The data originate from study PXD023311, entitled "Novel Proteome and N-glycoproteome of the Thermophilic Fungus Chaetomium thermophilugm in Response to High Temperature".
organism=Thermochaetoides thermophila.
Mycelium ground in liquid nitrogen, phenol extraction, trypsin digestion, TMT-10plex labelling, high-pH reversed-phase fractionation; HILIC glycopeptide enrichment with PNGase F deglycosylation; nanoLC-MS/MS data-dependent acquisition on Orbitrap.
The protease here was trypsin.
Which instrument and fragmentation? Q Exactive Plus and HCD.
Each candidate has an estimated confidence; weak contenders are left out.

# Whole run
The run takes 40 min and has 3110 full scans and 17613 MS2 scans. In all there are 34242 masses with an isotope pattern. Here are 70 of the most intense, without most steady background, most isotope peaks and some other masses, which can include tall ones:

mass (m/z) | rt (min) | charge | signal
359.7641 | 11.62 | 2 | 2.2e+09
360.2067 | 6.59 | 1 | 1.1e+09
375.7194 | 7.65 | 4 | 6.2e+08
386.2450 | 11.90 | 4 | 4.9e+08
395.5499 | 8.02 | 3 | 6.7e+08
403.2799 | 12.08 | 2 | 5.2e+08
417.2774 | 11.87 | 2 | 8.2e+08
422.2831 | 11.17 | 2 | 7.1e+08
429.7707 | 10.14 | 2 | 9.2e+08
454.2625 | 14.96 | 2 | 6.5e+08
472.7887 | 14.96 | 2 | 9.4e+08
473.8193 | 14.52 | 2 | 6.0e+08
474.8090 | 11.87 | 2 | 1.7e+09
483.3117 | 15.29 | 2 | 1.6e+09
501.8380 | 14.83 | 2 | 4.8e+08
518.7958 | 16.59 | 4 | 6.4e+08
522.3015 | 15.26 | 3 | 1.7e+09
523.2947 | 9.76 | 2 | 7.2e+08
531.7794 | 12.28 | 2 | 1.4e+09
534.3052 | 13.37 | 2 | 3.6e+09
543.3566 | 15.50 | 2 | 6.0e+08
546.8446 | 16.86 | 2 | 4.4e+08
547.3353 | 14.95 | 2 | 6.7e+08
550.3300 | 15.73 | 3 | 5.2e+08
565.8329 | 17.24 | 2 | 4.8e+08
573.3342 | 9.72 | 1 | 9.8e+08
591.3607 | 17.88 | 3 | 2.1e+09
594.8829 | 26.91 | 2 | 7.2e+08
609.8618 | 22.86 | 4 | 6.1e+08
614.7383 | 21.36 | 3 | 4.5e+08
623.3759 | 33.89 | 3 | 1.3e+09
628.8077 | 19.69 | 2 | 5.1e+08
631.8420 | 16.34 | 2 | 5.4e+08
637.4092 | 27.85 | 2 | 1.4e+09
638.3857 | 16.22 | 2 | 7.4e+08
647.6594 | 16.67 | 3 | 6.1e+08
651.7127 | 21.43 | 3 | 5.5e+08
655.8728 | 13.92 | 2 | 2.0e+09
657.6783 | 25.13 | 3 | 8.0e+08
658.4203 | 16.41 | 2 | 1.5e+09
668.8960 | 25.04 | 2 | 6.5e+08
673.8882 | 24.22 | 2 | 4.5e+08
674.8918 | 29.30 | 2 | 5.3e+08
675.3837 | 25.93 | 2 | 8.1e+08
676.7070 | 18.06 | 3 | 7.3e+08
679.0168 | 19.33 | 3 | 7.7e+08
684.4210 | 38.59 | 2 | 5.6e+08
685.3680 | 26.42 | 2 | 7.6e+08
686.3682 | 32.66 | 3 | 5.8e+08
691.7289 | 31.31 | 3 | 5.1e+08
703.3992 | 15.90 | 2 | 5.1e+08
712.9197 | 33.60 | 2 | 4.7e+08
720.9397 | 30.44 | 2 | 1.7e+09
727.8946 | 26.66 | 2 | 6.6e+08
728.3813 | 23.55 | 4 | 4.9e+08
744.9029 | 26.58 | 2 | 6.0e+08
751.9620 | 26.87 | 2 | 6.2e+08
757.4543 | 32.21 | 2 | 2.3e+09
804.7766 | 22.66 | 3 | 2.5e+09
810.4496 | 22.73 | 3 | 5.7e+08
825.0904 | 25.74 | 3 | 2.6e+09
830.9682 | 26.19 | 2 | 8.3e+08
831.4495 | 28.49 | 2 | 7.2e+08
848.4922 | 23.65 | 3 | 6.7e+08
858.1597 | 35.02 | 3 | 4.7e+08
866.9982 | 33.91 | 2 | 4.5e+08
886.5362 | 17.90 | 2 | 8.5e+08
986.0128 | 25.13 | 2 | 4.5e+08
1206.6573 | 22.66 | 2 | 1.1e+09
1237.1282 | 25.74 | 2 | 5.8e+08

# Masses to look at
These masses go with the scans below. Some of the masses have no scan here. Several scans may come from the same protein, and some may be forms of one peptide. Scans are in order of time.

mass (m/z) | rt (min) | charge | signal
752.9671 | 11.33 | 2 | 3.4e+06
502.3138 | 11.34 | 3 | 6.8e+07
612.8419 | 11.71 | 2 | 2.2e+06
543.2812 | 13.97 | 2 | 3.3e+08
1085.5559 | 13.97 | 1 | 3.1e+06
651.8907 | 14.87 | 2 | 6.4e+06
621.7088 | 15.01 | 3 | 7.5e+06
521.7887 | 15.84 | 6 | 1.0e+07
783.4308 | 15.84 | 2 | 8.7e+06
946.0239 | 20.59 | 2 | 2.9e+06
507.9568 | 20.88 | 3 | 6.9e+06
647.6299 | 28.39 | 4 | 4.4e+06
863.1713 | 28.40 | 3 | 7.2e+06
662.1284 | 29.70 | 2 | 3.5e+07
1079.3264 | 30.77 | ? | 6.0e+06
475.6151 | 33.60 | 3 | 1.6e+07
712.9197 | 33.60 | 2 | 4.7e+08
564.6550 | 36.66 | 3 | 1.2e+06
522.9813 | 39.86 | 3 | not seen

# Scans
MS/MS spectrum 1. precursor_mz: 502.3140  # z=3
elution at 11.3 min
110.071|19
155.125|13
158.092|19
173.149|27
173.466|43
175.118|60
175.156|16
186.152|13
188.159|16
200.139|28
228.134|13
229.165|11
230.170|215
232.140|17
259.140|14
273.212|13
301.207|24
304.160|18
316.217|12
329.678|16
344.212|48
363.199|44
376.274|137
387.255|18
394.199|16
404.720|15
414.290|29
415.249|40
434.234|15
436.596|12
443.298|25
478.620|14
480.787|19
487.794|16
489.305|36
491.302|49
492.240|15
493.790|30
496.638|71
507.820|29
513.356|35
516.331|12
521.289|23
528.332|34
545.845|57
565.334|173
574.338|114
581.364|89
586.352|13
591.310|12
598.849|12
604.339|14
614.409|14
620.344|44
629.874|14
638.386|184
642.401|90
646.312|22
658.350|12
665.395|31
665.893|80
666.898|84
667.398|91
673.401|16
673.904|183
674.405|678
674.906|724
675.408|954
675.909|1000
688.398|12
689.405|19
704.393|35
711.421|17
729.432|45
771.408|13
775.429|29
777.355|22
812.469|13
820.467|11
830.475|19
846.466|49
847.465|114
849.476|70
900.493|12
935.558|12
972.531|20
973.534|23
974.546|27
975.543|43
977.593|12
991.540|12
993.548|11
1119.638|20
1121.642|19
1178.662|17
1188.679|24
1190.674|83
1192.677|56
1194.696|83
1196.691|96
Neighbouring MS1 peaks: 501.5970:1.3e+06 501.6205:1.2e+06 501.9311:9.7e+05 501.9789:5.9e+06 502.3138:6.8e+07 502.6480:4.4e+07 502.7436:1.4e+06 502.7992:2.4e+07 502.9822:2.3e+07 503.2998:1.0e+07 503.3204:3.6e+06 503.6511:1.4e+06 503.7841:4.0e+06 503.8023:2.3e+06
Peptide: [TMT6plex]-NALK[TMT6plex]EDK[TMT6plex]
Assignment confidence: 90%
Explained peaks: 230.170 intact tag, 316.217 a1, 344.212 b1, 376.274 y1, 387.255 a2, 415.249 b2, 443.298 b4(2+), 480.787 y4-NH3(2+), 489.305 y4(2+), 491.302 y2, 496.638 parent-NH3(3+), 507.820 b5(2+), 528.332 b3, 545.845 y5(2+), 565.334 b6(2+), 581.364 y6(2+), 620.344 y3, 977.593 y4
Further peaks fit a co-eluting peptide: [TMT6plex]-ALVESTR (2+), giving 175.118 y1, 363.199 y3, 414.290 b2, 492.240 y4, 513.356 b3, 591.310 y5, 642.401 b4, 704.393 y6, 729.432 b5, 830.475 b6

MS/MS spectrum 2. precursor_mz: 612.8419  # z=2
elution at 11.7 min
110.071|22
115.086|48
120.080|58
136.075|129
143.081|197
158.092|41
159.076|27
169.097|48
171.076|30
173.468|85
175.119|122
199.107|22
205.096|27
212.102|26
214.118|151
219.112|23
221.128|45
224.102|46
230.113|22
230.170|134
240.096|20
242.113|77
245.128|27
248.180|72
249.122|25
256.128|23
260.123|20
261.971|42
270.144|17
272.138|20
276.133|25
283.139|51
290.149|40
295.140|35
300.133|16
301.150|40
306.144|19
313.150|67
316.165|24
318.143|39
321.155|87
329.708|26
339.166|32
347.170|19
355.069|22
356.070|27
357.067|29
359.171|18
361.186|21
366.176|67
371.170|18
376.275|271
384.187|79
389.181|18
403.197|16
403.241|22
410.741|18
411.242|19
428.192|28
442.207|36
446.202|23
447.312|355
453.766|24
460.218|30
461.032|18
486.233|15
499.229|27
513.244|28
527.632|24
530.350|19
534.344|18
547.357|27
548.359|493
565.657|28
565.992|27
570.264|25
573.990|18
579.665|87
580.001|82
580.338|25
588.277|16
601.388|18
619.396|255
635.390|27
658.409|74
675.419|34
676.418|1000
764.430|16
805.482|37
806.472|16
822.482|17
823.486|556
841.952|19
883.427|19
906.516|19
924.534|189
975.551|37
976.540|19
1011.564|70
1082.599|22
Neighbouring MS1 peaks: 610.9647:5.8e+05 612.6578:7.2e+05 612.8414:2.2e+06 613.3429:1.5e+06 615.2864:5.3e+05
Peptide: AAASTFGATAK[TMT6plex]
Assignment confidence: 99%
Explained peaks: 115.086 a2, 120.080 immonium F, 143.081 b2, 159.076 int(AS), 205.096 int(FG), 212.102 int(AAS-H2O), 214.118 b3, 221.128 int(TF-CO), 230.113 int(AAS), 230.170 intact tag, 242.113 int(AST-H2O), 249.122 int(TF), 260.123 int(AST), 276.133 int(FGA), 283.139 b4-H2O, 301.150 b4, 306.144 int(TFG), 329.708 y5-H2O(2+), 376.275 y1, 384.187 b5-H2O, 403.241 y6-H2O(2+), 447.312 y2, 453.766 y7-H2O(2+), 530.350 y3-H2O, 548.359 y3, 588.277 b7-H2O, 601.388 y4-H2O, 619.396 y4, 658.409 y5-H2O, 676.418 y5, 805.482 y6-H2O, 823.486 y6, 906.516 y7-H2O, 924.534 y7, 1011.564 y8, 1082.599 y9

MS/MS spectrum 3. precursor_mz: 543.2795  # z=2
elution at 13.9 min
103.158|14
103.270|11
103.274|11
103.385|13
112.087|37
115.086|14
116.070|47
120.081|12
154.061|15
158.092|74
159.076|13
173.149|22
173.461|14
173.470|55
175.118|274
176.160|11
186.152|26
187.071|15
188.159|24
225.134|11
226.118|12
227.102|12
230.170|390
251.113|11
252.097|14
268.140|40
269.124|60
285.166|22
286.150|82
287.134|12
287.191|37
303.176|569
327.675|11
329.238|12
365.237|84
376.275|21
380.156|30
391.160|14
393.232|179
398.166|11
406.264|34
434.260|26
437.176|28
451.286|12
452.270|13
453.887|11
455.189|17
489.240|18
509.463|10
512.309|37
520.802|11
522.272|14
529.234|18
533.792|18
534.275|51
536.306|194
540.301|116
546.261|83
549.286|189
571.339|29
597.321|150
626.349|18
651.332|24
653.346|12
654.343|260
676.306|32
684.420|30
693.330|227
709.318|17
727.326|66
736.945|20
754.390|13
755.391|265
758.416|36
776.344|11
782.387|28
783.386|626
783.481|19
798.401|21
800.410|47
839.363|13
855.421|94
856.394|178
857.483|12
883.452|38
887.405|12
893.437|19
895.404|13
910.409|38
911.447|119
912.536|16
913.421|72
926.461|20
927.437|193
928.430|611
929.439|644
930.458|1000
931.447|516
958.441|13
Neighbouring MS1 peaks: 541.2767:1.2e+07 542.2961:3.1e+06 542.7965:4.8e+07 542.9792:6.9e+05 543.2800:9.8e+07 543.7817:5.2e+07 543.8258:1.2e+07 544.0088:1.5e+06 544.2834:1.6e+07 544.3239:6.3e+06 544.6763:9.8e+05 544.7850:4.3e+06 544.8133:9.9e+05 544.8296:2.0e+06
Peptide: [TMT6plex]-YFGGEQR
Assignment confidence: 99%
Explained peaks: 112.087 immonium R-NH3, 120.081 immonium F, 158.092 y1-NH3, 175.118 y1, 230.170 intact tag, 285.166 y2-H2O, 286.150 y2-NH3, 303.176 y2, 365.237 a1, 391.160 int(FGGE), 393.232 b1, 489.240 y4, 512.309 a2, 529.234 y5-NH3, 534.275 parent-H2O(2+), 540.301 b2, 546.261 y5, 597.321 b3, 626.349 a4, 654.343 b4, 676.306 y6-NH3, 693.330 y6, 755.391 a5, 783.386 b5, 883.452 a6, 893.437 b6-H2O, 911.447 b6

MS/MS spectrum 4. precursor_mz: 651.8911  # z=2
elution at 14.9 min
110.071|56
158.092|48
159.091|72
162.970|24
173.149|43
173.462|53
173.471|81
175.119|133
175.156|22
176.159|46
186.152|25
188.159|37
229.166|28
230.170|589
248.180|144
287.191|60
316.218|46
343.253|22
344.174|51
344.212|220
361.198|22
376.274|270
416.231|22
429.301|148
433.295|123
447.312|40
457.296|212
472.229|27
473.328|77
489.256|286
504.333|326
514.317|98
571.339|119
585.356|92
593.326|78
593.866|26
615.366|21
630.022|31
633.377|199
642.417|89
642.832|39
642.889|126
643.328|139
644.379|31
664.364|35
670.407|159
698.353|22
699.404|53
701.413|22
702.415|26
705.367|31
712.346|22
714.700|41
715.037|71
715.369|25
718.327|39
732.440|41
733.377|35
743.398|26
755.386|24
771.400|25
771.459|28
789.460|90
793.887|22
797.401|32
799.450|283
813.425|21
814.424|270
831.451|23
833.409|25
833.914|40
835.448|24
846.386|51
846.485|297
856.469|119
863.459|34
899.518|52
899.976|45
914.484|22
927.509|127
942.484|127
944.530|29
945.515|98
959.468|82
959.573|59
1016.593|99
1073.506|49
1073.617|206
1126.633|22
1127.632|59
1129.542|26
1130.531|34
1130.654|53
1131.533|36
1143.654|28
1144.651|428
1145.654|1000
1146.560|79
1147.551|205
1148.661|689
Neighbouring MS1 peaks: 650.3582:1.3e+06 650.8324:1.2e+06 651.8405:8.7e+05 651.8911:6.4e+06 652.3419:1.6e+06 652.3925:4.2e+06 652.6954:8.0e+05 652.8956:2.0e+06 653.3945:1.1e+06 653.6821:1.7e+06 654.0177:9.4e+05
Peptide: [TMT6plex]-GGLGGVEGAK[TMT6plex]
Assignment confidence: 99%
Explained peaks: 230.170 intact tag, 287.191 b1, 316.218 a2, 344.212 b2, 376.274 y1, 429.301 a3, 447.312 y2, 457.296 b3, 504.333 y3, 514.317 b4, 571.339 b5, 615.366 y4-H2O, 633.377 y4, 642.889 parent-H2O(2+), 670.407 b6, 732.440 y5, 771.459 y6-H2O, 789.460 y6, 799.450 b7, 846.485 y7, 856.469 b8, 899.518 a9, 927.509 b9, 959.573 y8, 1016.593 y9
Further peaks fit a co-eluting peptide: [TMT6plex]-NLQNDQWR (2+), giving 175.119 y1, 361.198 y2, 489.256 y3, 585.356 b3, 718.327 y5, 814.424 b5, 846.386 y6, 942.484 b6, 959.468 y7

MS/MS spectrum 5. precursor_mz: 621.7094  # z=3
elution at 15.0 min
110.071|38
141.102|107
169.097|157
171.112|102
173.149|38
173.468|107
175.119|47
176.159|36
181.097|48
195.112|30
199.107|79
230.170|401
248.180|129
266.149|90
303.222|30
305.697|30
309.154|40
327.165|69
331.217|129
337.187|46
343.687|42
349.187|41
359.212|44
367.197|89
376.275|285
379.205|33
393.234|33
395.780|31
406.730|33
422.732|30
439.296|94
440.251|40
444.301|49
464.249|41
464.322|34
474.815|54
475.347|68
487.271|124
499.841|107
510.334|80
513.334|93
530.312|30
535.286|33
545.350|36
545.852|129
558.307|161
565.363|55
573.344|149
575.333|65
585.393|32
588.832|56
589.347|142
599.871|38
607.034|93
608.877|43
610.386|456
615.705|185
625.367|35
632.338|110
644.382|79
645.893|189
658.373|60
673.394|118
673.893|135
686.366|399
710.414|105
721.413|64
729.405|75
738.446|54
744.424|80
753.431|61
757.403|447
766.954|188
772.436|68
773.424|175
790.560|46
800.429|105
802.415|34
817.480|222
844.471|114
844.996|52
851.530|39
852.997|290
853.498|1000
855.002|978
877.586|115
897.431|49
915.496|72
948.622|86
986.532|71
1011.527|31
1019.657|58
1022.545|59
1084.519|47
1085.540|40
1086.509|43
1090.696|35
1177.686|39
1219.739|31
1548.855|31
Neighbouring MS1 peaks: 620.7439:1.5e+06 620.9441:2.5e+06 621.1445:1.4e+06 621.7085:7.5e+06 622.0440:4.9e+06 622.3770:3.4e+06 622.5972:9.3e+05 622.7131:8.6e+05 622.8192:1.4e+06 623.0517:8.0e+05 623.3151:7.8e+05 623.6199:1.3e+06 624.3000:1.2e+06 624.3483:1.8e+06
Peptide: [TMT6plex]-TLEAEAAASGK[TMT6plex]K[TMT6plex]
Assignment confidence: 99%
Explained peaks: 230.170 intact tag, 303.222 a1, 331.217 b1, 376.275 y1, 395.780 y3(2+), 439.296 y4(2+), 444.301 b2, 474.815 y5(2+), 510.334 y6(2+), 545.350 a3, 545.852 y7(2+), 573.344 b3, 615.705 parent-H2O(3+), 644.382 b4, 645.893 y9(2+), 710.414 y10(2+), 744.424 b11(2+), 766.954 y11(2+), 773.424 b5, 790.560 y3, 877.586 y4, 915.496 b7, 948.622 y5, 986.532 b8, 1019.657 y6, 1090.696 y7, 1219.739 y8

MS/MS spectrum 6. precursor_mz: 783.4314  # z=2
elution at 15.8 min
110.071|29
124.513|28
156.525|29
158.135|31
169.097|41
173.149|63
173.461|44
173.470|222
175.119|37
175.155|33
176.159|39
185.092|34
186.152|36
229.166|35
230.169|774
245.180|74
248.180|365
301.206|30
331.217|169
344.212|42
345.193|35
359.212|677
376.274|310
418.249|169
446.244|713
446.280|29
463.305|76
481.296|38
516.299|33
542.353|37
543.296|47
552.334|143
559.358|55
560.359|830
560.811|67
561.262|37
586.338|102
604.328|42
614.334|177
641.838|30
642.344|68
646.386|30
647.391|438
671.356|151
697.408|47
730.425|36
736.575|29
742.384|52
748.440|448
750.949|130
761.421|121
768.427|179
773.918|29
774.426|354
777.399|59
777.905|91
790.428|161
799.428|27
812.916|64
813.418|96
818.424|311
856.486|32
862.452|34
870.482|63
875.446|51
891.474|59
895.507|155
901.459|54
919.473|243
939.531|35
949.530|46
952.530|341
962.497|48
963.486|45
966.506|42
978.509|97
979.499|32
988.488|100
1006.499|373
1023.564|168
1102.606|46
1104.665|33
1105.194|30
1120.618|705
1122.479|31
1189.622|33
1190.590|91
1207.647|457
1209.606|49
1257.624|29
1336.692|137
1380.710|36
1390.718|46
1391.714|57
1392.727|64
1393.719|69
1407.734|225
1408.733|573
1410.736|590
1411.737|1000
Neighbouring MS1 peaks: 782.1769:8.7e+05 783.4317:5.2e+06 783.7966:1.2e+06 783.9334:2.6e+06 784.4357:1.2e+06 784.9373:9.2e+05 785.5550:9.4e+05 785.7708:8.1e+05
Peptide: [TMT6plex]-ESPAGFTSPSK[TMT6plex]
Assignment confidence: 99%
Explained peaks: 169.097 int(PA), 185.092 int(SP), 230.169 intact tag, 331.217 a1, 359.212 b1, 376.274 y1, 418.249 a2, 446.244 b2, 446.280 y2-NH3, 463.305 y2, 542.353 y3-H2O, 543.296 b3, 560.359 y3, 560.811 y9(2+), 561.262 int(PAGFTS), 586.338 a4, 604.328 y10(2+), 614.334 b4, 647.391 y4, 671.356 b5, 730.425 y5-H2O, 748.440 y5, 774.426 parent-H2O(2+), 790.428 a6, 818.424 b6, 891.474 a7, 895.507 y6, 901.459 b7-H2O, 919.473 b7, 952.530 y7, 978.509 a8, 988.488 b8-H2O, 1006.499 b8, 1023.564 y8, 1102.606 y9-H2O, 1120.618 y9, 1190.590 b10, 1207.647 y10

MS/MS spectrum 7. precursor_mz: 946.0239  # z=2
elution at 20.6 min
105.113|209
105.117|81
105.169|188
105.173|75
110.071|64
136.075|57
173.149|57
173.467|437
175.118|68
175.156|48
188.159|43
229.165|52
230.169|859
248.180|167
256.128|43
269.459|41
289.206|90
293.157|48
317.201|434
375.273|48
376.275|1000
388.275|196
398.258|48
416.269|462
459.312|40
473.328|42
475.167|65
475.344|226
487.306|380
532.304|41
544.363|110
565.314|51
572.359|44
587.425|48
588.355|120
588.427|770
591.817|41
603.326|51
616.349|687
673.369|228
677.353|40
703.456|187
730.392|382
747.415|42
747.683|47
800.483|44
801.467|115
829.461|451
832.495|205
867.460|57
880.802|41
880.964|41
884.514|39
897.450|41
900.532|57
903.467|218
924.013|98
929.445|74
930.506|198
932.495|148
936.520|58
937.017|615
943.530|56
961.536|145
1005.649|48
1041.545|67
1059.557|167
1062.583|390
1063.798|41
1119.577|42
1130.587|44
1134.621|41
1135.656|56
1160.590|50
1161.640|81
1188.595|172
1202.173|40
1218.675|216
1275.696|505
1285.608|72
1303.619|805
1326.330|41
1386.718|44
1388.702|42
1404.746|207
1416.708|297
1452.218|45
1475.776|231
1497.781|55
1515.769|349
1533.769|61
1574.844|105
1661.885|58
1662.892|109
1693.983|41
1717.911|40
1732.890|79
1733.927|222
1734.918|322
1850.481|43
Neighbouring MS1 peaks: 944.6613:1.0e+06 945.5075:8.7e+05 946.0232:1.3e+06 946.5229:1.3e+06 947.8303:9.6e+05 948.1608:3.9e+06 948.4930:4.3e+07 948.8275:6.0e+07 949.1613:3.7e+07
Peptide: [TMT6plex]-SVAEGGVTQ[Deamidated]EDLVK[TMT6plex]
Assignment confidence: 99%
Explained peaks: 230.169 intact tag, 289.206 a1, 317.201 b1, 376.275 y1, 388.275 a2, 398.258 b2-H2O, 416.269 b2, 459.312 a3, 475.167 int(TQ[Deamidated]ED), 475.344 y2, 487.306 b3, 588.355 a4, 588.427 y3, 616.349 b4, 673.369 b5, 703.456 y4, 730.392 b6, 801.467 a7, 829.461 b7, 832.495 y5, 930.506 b8, 937.017 parent-H2O(2+), 943.530 y6-H2O, 961.536 y6, 1041.545 b9-H2O, 1059.557 b9, 1062.583 y7, 1160.590 a10, 1188.595 b10, 1218.675 y9, 1275.696 y10, 1285.608 b11-H2O, 1303.619 b11, 1386.718 y11-H2O, 1388.702 a12, 1404.746 y11, 1416.708 b12, 1475.776 y12, 1515.769 b13, 1574.844 y13

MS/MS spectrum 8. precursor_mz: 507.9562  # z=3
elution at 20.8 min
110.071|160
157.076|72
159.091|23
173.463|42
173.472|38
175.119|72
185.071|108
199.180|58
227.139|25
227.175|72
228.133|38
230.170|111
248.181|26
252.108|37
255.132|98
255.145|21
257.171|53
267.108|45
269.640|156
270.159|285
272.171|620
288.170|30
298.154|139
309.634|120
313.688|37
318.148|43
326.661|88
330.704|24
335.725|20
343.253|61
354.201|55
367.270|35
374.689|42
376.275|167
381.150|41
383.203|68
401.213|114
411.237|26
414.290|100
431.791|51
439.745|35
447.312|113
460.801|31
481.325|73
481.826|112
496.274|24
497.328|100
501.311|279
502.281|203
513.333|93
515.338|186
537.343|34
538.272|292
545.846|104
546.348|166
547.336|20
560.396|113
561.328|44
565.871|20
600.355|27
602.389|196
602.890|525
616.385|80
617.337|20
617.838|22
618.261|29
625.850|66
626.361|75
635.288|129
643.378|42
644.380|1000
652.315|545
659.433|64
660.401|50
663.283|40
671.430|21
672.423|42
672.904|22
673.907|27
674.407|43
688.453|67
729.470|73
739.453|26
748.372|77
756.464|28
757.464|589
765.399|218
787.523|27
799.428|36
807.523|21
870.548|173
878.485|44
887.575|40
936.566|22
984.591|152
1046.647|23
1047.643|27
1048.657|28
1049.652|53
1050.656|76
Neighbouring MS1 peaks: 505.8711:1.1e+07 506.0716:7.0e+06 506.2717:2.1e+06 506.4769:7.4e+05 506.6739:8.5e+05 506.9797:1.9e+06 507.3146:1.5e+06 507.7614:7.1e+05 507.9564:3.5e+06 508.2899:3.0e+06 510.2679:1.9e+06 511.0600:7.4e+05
Peptide: [TMT6plex]-LATELLNHEPR
Assignment confidence: 99%
Explained peaks: 110.071 immonium H, 175.119 y1, 199.180 int(LL-CO), 227.175 int(LL), 228.133 int(LN), 230.170 intact tag, 252.108 int(NH), 255.145 y2-NH3, 267.108 int(HE), 269.640 y4(2+), 272.171 y2, 318.148 y5-NH3(2+), 326.661 y5(2+), 343.253 b1, 374.689 y6-NH3(2+), 381.150 int(NHE), 383.203 y6(2+), 401.213 y3, 414.290 b2, 439.745 y7(2+), 497.328 b3-H2O, 502.281 parent-NH3(3+), 515.338 b3, 538.272 y4, 561.328 b8(2+), 616.385 a4, 617.337 b9-NH3(2+), 617.838 b9-NH3(2+) iso1, 625.850 b9(2+), 635.288 y5-NH3, 644.380 b4, 652.315 y5, 729.470 a5, 739.453 b5-H2O, 748.372 y6-NH3, 757.464 b5, 765.399 y6, 870.548 b6, 878.485 y7, 984.591 b7

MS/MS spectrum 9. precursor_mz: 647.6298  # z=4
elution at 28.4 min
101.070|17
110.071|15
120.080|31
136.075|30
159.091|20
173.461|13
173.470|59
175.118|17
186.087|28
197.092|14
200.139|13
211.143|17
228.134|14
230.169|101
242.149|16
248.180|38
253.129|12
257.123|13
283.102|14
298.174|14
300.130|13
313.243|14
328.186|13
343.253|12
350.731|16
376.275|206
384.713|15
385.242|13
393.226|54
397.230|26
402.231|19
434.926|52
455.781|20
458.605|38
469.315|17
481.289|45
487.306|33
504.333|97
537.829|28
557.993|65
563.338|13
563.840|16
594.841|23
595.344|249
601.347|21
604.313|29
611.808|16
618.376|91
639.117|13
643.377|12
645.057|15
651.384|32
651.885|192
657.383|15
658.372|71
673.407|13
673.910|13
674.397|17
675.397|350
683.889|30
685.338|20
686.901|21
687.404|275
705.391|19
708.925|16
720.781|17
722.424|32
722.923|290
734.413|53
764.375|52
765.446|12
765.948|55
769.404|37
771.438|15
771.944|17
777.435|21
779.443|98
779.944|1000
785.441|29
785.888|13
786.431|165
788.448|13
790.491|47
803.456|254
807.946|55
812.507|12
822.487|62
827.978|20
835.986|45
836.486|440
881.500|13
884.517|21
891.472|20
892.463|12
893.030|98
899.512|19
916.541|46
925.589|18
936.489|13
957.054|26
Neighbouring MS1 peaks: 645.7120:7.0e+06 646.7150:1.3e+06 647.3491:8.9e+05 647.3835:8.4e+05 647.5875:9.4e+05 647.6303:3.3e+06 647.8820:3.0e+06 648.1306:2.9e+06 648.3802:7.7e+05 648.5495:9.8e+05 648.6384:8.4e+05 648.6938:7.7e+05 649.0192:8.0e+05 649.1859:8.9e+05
Peptide: [TMT6plex]-TASDK[TMT6plex]LDLAANLLQGNQK[TMT6plex]
Assignment confidence: 99%
Explained peaks: 101.070 immonium Q, 186.087 int(AN), 200.139 int(NL-CO), 228.134 int(NL), 230.169 intact tag, 242.149 int(LQ), 257.123 int(AAN), 300.130 int(QGN), 376.275 y1, 402.231 y5(2+), 481.289 b5(2+), 487.306 y2-NH3, 504.333 y2, 537.829 b6(2+), 595.344 b7(2+), 601.347 y3-NH3, 604.313 b4, 618.376 y3, 643.377 y10(2+), 651.885 b8(2+), 657.383 y4-H2O, 658.372 y4-NH3, 673.407 int(SDK[TMT6plex]L), 675.397 y4, 687.404 b9(2+), 722.923 b10(2+), 771.438 b11-NH3(2+), 771.944 b11-NH3(2+) iso1, 779.944 b11(2+), 786.431 y5-NH3, 803.456 y5, 827.978 b12-NH3(2+), 836.486 b12(2+), 884.517 b13-NH3(2+), 893.030 b13(2+), 899.512 y6-NH3, 916.541 y6, 957.054 b14(2+)

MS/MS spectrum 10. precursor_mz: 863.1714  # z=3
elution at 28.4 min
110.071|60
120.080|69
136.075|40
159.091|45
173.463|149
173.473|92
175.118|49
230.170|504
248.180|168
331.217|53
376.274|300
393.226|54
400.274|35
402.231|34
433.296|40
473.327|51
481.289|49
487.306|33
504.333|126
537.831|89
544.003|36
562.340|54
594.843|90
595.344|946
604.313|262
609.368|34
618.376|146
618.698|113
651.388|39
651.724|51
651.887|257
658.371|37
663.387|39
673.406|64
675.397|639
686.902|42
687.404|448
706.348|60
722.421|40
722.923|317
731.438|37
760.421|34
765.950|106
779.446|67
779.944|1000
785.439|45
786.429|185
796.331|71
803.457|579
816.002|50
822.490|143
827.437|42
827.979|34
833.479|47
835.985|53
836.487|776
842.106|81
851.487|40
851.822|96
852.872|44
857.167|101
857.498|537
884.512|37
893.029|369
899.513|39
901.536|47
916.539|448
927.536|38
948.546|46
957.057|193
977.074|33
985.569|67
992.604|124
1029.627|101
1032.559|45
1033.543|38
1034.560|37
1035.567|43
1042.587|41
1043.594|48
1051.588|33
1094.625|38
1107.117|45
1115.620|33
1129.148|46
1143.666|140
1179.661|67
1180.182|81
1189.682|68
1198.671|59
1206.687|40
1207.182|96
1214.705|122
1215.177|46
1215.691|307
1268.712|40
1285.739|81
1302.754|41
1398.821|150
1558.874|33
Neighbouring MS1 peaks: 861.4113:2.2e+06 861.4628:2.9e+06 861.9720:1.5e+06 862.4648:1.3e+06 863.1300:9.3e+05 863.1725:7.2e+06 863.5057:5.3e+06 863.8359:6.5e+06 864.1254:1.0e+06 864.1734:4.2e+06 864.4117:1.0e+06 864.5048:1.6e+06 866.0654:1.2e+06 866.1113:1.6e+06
Same neutral mass as scan 9, in a different charge state and at about the same time. Shared peaks include that scan's b14(2+), y1, y2, y3, y4, y5, y5(2+) and y6.
Peptide: [TMT6plex]-TASDK[TMT6plex]LDLAANLLQGNQK[TMT6plex]
Assignment confidence: 99%
Explained peaks: 230.170 intact tag, 331.217 b1, 376.274 y1, 402.231 y5(2+), 481.289 b5(2+), 487.306 y2-NH3, 504.333 y2, 537.831 b6(2+), 595.344 b7(2+), 604.313 b4, 618.376 y3, 651.887 b8(2+), 658.371 y4-NH3, 673.406 int(SDK[TMT6plex]L), 675.397 y4, 687.404 b9(2+), 722.923 b10(2+), 779.944 b11(2+), 786.429 y5-NH3, 803.457 y5, 827.979 b12-NH3(2+), 836.487 b12(2+), 857.167 parent-H2O(3+), 857.498 parent-NH3(3+), 884.512 b13-NH3(2+), 893.029 b13(2+), 899.513 y6-NH3, 916.539 y6, 948.546 b14-NH3(2+), 957.057 b14(2+), 985.569 b15(2+), 992.604 y14(2+), 1029.627 y7, 1042.587 b16(2+), 1129.148 y17(2+), 1143.666 y8, 1189.682 b7, 1214.705 y9, 1268.712 y10-NH3, 1285.739 y10, 1302.754 b8, 1398.821 y11, 1558.874 b11

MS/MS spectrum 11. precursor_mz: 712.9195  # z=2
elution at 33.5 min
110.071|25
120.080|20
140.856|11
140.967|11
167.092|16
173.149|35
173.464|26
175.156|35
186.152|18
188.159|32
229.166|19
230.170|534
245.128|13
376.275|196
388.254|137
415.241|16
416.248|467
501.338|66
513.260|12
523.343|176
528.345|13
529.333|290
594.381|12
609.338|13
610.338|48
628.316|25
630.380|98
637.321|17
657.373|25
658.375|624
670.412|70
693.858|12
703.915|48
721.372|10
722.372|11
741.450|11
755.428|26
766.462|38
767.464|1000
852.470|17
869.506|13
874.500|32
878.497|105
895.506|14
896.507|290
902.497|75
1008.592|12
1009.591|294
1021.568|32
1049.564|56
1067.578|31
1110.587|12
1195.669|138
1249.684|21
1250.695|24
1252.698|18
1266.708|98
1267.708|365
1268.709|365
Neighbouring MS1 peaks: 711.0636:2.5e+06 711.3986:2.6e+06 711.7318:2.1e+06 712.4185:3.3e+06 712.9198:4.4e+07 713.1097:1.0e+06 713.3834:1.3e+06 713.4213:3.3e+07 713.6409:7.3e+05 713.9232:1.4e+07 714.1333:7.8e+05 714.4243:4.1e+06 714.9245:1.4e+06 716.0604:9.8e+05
Peptide: [TMT6plex]-WIEPFFK[TMT6plex]
Assignment confidence: 99%
Explained peaks: 120.080 immonium F, 230.170 intact tag, 245.128 int(PF), 376.275 y1, 388.254 a1, 416.248 b1, 501.338 a2, 523.343 y2, 529.333 b2, 630.380 a3, 658.375 b3, 670.412 y3, 703.915 parent-H2O(2+), 755.428 b4, 767.464 y4, 874.500 a5, 878.497 y5-H2O, 896.507 y5, 902.497 b5, 1009.591 y6, 1021.568 a6, 1049.564 b6

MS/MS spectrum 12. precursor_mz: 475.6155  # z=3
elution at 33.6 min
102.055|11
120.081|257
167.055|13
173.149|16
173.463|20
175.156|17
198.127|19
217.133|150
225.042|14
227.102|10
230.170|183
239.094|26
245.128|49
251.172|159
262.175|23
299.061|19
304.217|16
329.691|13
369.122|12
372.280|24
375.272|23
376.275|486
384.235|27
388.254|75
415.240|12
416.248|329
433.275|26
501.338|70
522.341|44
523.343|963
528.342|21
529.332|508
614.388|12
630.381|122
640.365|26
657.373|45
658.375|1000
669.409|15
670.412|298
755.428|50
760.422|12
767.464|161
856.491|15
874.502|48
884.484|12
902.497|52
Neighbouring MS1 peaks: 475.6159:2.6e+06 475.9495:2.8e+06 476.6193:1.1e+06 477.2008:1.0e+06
Same neutral mass as scan 11, in a different charge state and at about the same time. The peaks in common include scan 11's b2, b3, b4, b5, y1, y2, y3 and y4.
Peptide: [TMT6plex]-WIEPFFK[TMT6plex]
Assignment confidence: 99%
Explained peaks: 102.055 immonium E, 120.081 immonium F, 217.133 int(PF-CO), 227.102 int(EP), 230.170 intact tag, 245.128 int(PF), 262.175 y2(2+), 376.275 y1, 384.235 y4(2+), 388.254 a1, 416.248 b1, 501.338 a2, 523.343 y2, 529.332 b2, 630.381 a3, 640.365 b3-H2O, 658.375 b3, 670.412 y3, 755.428 b4, 767.464 y4, 874.502 a5, 884.484 b5-H2O, 902.497 b5

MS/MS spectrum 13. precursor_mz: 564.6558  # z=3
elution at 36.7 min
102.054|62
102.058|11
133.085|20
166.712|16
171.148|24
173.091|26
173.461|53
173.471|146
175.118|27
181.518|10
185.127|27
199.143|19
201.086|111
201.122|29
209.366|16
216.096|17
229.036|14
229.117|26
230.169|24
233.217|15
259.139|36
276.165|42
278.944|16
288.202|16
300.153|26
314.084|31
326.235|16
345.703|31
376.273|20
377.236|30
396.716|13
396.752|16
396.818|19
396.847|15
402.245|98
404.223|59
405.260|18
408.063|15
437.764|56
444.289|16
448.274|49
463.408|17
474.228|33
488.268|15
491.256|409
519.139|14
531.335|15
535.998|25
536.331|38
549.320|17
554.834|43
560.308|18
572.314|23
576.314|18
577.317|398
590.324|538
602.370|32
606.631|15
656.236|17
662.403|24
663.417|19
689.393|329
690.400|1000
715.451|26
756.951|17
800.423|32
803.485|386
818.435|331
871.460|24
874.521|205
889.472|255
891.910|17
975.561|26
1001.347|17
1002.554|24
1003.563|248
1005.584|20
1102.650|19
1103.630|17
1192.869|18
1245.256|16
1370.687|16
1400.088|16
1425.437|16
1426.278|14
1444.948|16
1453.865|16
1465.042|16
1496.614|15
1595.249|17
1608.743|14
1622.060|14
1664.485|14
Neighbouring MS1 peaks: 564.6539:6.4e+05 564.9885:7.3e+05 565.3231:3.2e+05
Peptide: [TMT6plex]-FAELLAEVVSQTR
Assignment confidence: 99%
Explained peaks: 102.054 immonium E, 171.148 int(VV-CO), 173.091 int(AE-CO), 175.118 y1, 185.127 int(LA), 199.143 int(VV), 201.086 int(AE), 201.122 int(EV-CO), 216.096 int(SQ), 229.117 int(EV), 230.169 intact tag, 259.139 y2-NH3, 276.165 y2, 300.153 int(AEV), 377.236 b1, 404.223 y3, 448.274 b2, 474.228 y4-NH3, 491.256 y4, 549.320 a3, 572.314 y5-H2O, 577.317 b3, 590.324 y5, 662.403 a4, 689.393 y6, 690.400 b4, 800.423 y7-H2O, 803.485 b5, 818.435 y7, 871.460 y8-H2O, 874.521 b6, 889.472 y8, 975.561 a7, 1002.554 y9, 1003.563 b7

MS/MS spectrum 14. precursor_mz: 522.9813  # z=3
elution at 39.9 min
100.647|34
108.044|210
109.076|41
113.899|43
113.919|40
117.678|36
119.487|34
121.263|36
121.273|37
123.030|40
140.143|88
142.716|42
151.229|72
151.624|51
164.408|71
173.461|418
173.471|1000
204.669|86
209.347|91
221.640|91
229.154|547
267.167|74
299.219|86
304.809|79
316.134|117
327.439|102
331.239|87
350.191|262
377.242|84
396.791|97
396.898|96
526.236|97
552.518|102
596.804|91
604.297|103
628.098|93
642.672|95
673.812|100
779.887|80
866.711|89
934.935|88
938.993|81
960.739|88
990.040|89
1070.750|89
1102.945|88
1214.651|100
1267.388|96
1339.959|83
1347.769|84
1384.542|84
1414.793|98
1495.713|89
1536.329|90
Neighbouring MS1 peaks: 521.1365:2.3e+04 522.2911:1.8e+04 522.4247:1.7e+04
Peptide: unknown

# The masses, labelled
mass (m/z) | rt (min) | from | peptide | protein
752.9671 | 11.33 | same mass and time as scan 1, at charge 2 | [TMT6plex]-NALK[TMT6plex]EDK[TMT6plex] | Cytochrome b-c1 complex subunit 2, mitochondrial (G0RYM7)
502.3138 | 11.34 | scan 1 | [TMT6plex]-NALK[TMT6plex]EDK[TMT6plex] | Cytochrome b-c1 complex subunit 2, mitochondrial (G0RYM7)
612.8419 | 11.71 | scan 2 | AAASTFGATAK[TMT6plex] | Cytochrome b-c1 complex subunit 2, mitochondrial (G0RYM7)
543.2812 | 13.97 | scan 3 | [TMT6plex]-YFGGEQR | Cytochrome b-c1 complex subunit 2, mitochondrial (G0RYM7)
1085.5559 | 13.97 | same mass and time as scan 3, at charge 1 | [TMT6plex]-YFGGEQR | Cytochrome b-c1 complex subunit 2, mitochondrial (G0RYM7)
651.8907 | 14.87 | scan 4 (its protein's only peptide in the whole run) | [TMT6plex]-GGLGGVEGAK[TMT6plex] | Enoyl reductase (ER) domain-containing protein (G0S3V8) (rests on one peptide)
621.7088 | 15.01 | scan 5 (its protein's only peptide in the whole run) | [TMT6plex]-TLEAEAAASGK[TMT6plex]K[TMT6plex] | Uncharacterized protein (G0RYE8) (rests on one peptide)
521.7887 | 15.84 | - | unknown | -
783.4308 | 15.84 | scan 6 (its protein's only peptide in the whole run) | [TMT6plex]-ESPAGFTSPSK[TMT6plex] | TLC domain-containing protein (G0S6X9) (rests on one peptide)
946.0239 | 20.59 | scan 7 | [TMT6plex]-SVAEGGVTQ[Deamidated]EDLVK[TMT6plex] | Cytochrome b-c1 complex subunit 2, mitochondrial (G0RYM7)
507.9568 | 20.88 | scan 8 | [TMT6plex]-LATELLNHEPR | Probable vacuolar protein sorting-associated protein 16 homolog (G0S6M7)
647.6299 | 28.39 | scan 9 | [TMT6plex]-TASDK[TMT6plex]LDLAANLLQGNQK[TMT6plex] | Probable vacuolar protein sorting-associated protein 16 homolog (G0S6M7)
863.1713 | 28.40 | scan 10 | [TMT6plex]-TASDK[TMT6plex]LDLAANLLQGNQK[TMT6plex] | Probable vacuolar protein sorting-associated protein 16 homolog (G0S6M7)
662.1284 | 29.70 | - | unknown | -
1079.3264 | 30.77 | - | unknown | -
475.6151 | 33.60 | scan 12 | [TMT6plex]-WIEPFFK[TMT6plex] | Cytochrome b-c1 complex subunit 2, mitochondrial (G0RYM7)
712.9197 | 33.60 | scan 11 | [TMT6plex]-WIEPFFK[TMT6plex] | Cytochrome b-c1 complex subunit 2, mitochondrial (G0RYM7)
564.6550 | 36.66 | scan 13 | [TMT6plex]-FAELLAEVVSQTR | Cytochrome b-c1 complex subunit 2, mitochondrial (G0RYM7)
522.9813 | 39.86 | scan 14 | unknown | -

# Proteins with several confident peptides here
- Scans 1, 2, 3, 7, 11, 12 and 13: 6 peptides of Cytochrome b-c1 complex subunit 2, mitochondrial (CTHT_0007240, G0RYM7, Chaetomium thermophilum). These scans cover residues 132-144, 233-239, 256-262, 312-322, 358-371 and 501-507 of its 553 residues.
- Scans 8, 9 and 10: 2 peptides of Probable vacuolar protein sorting-associated protein 16 homolog (CTHT_0026760, G0S6M7, Chaetomium thermophilum). These scans cover residues 521-531 and 638-655 of its 816 residues.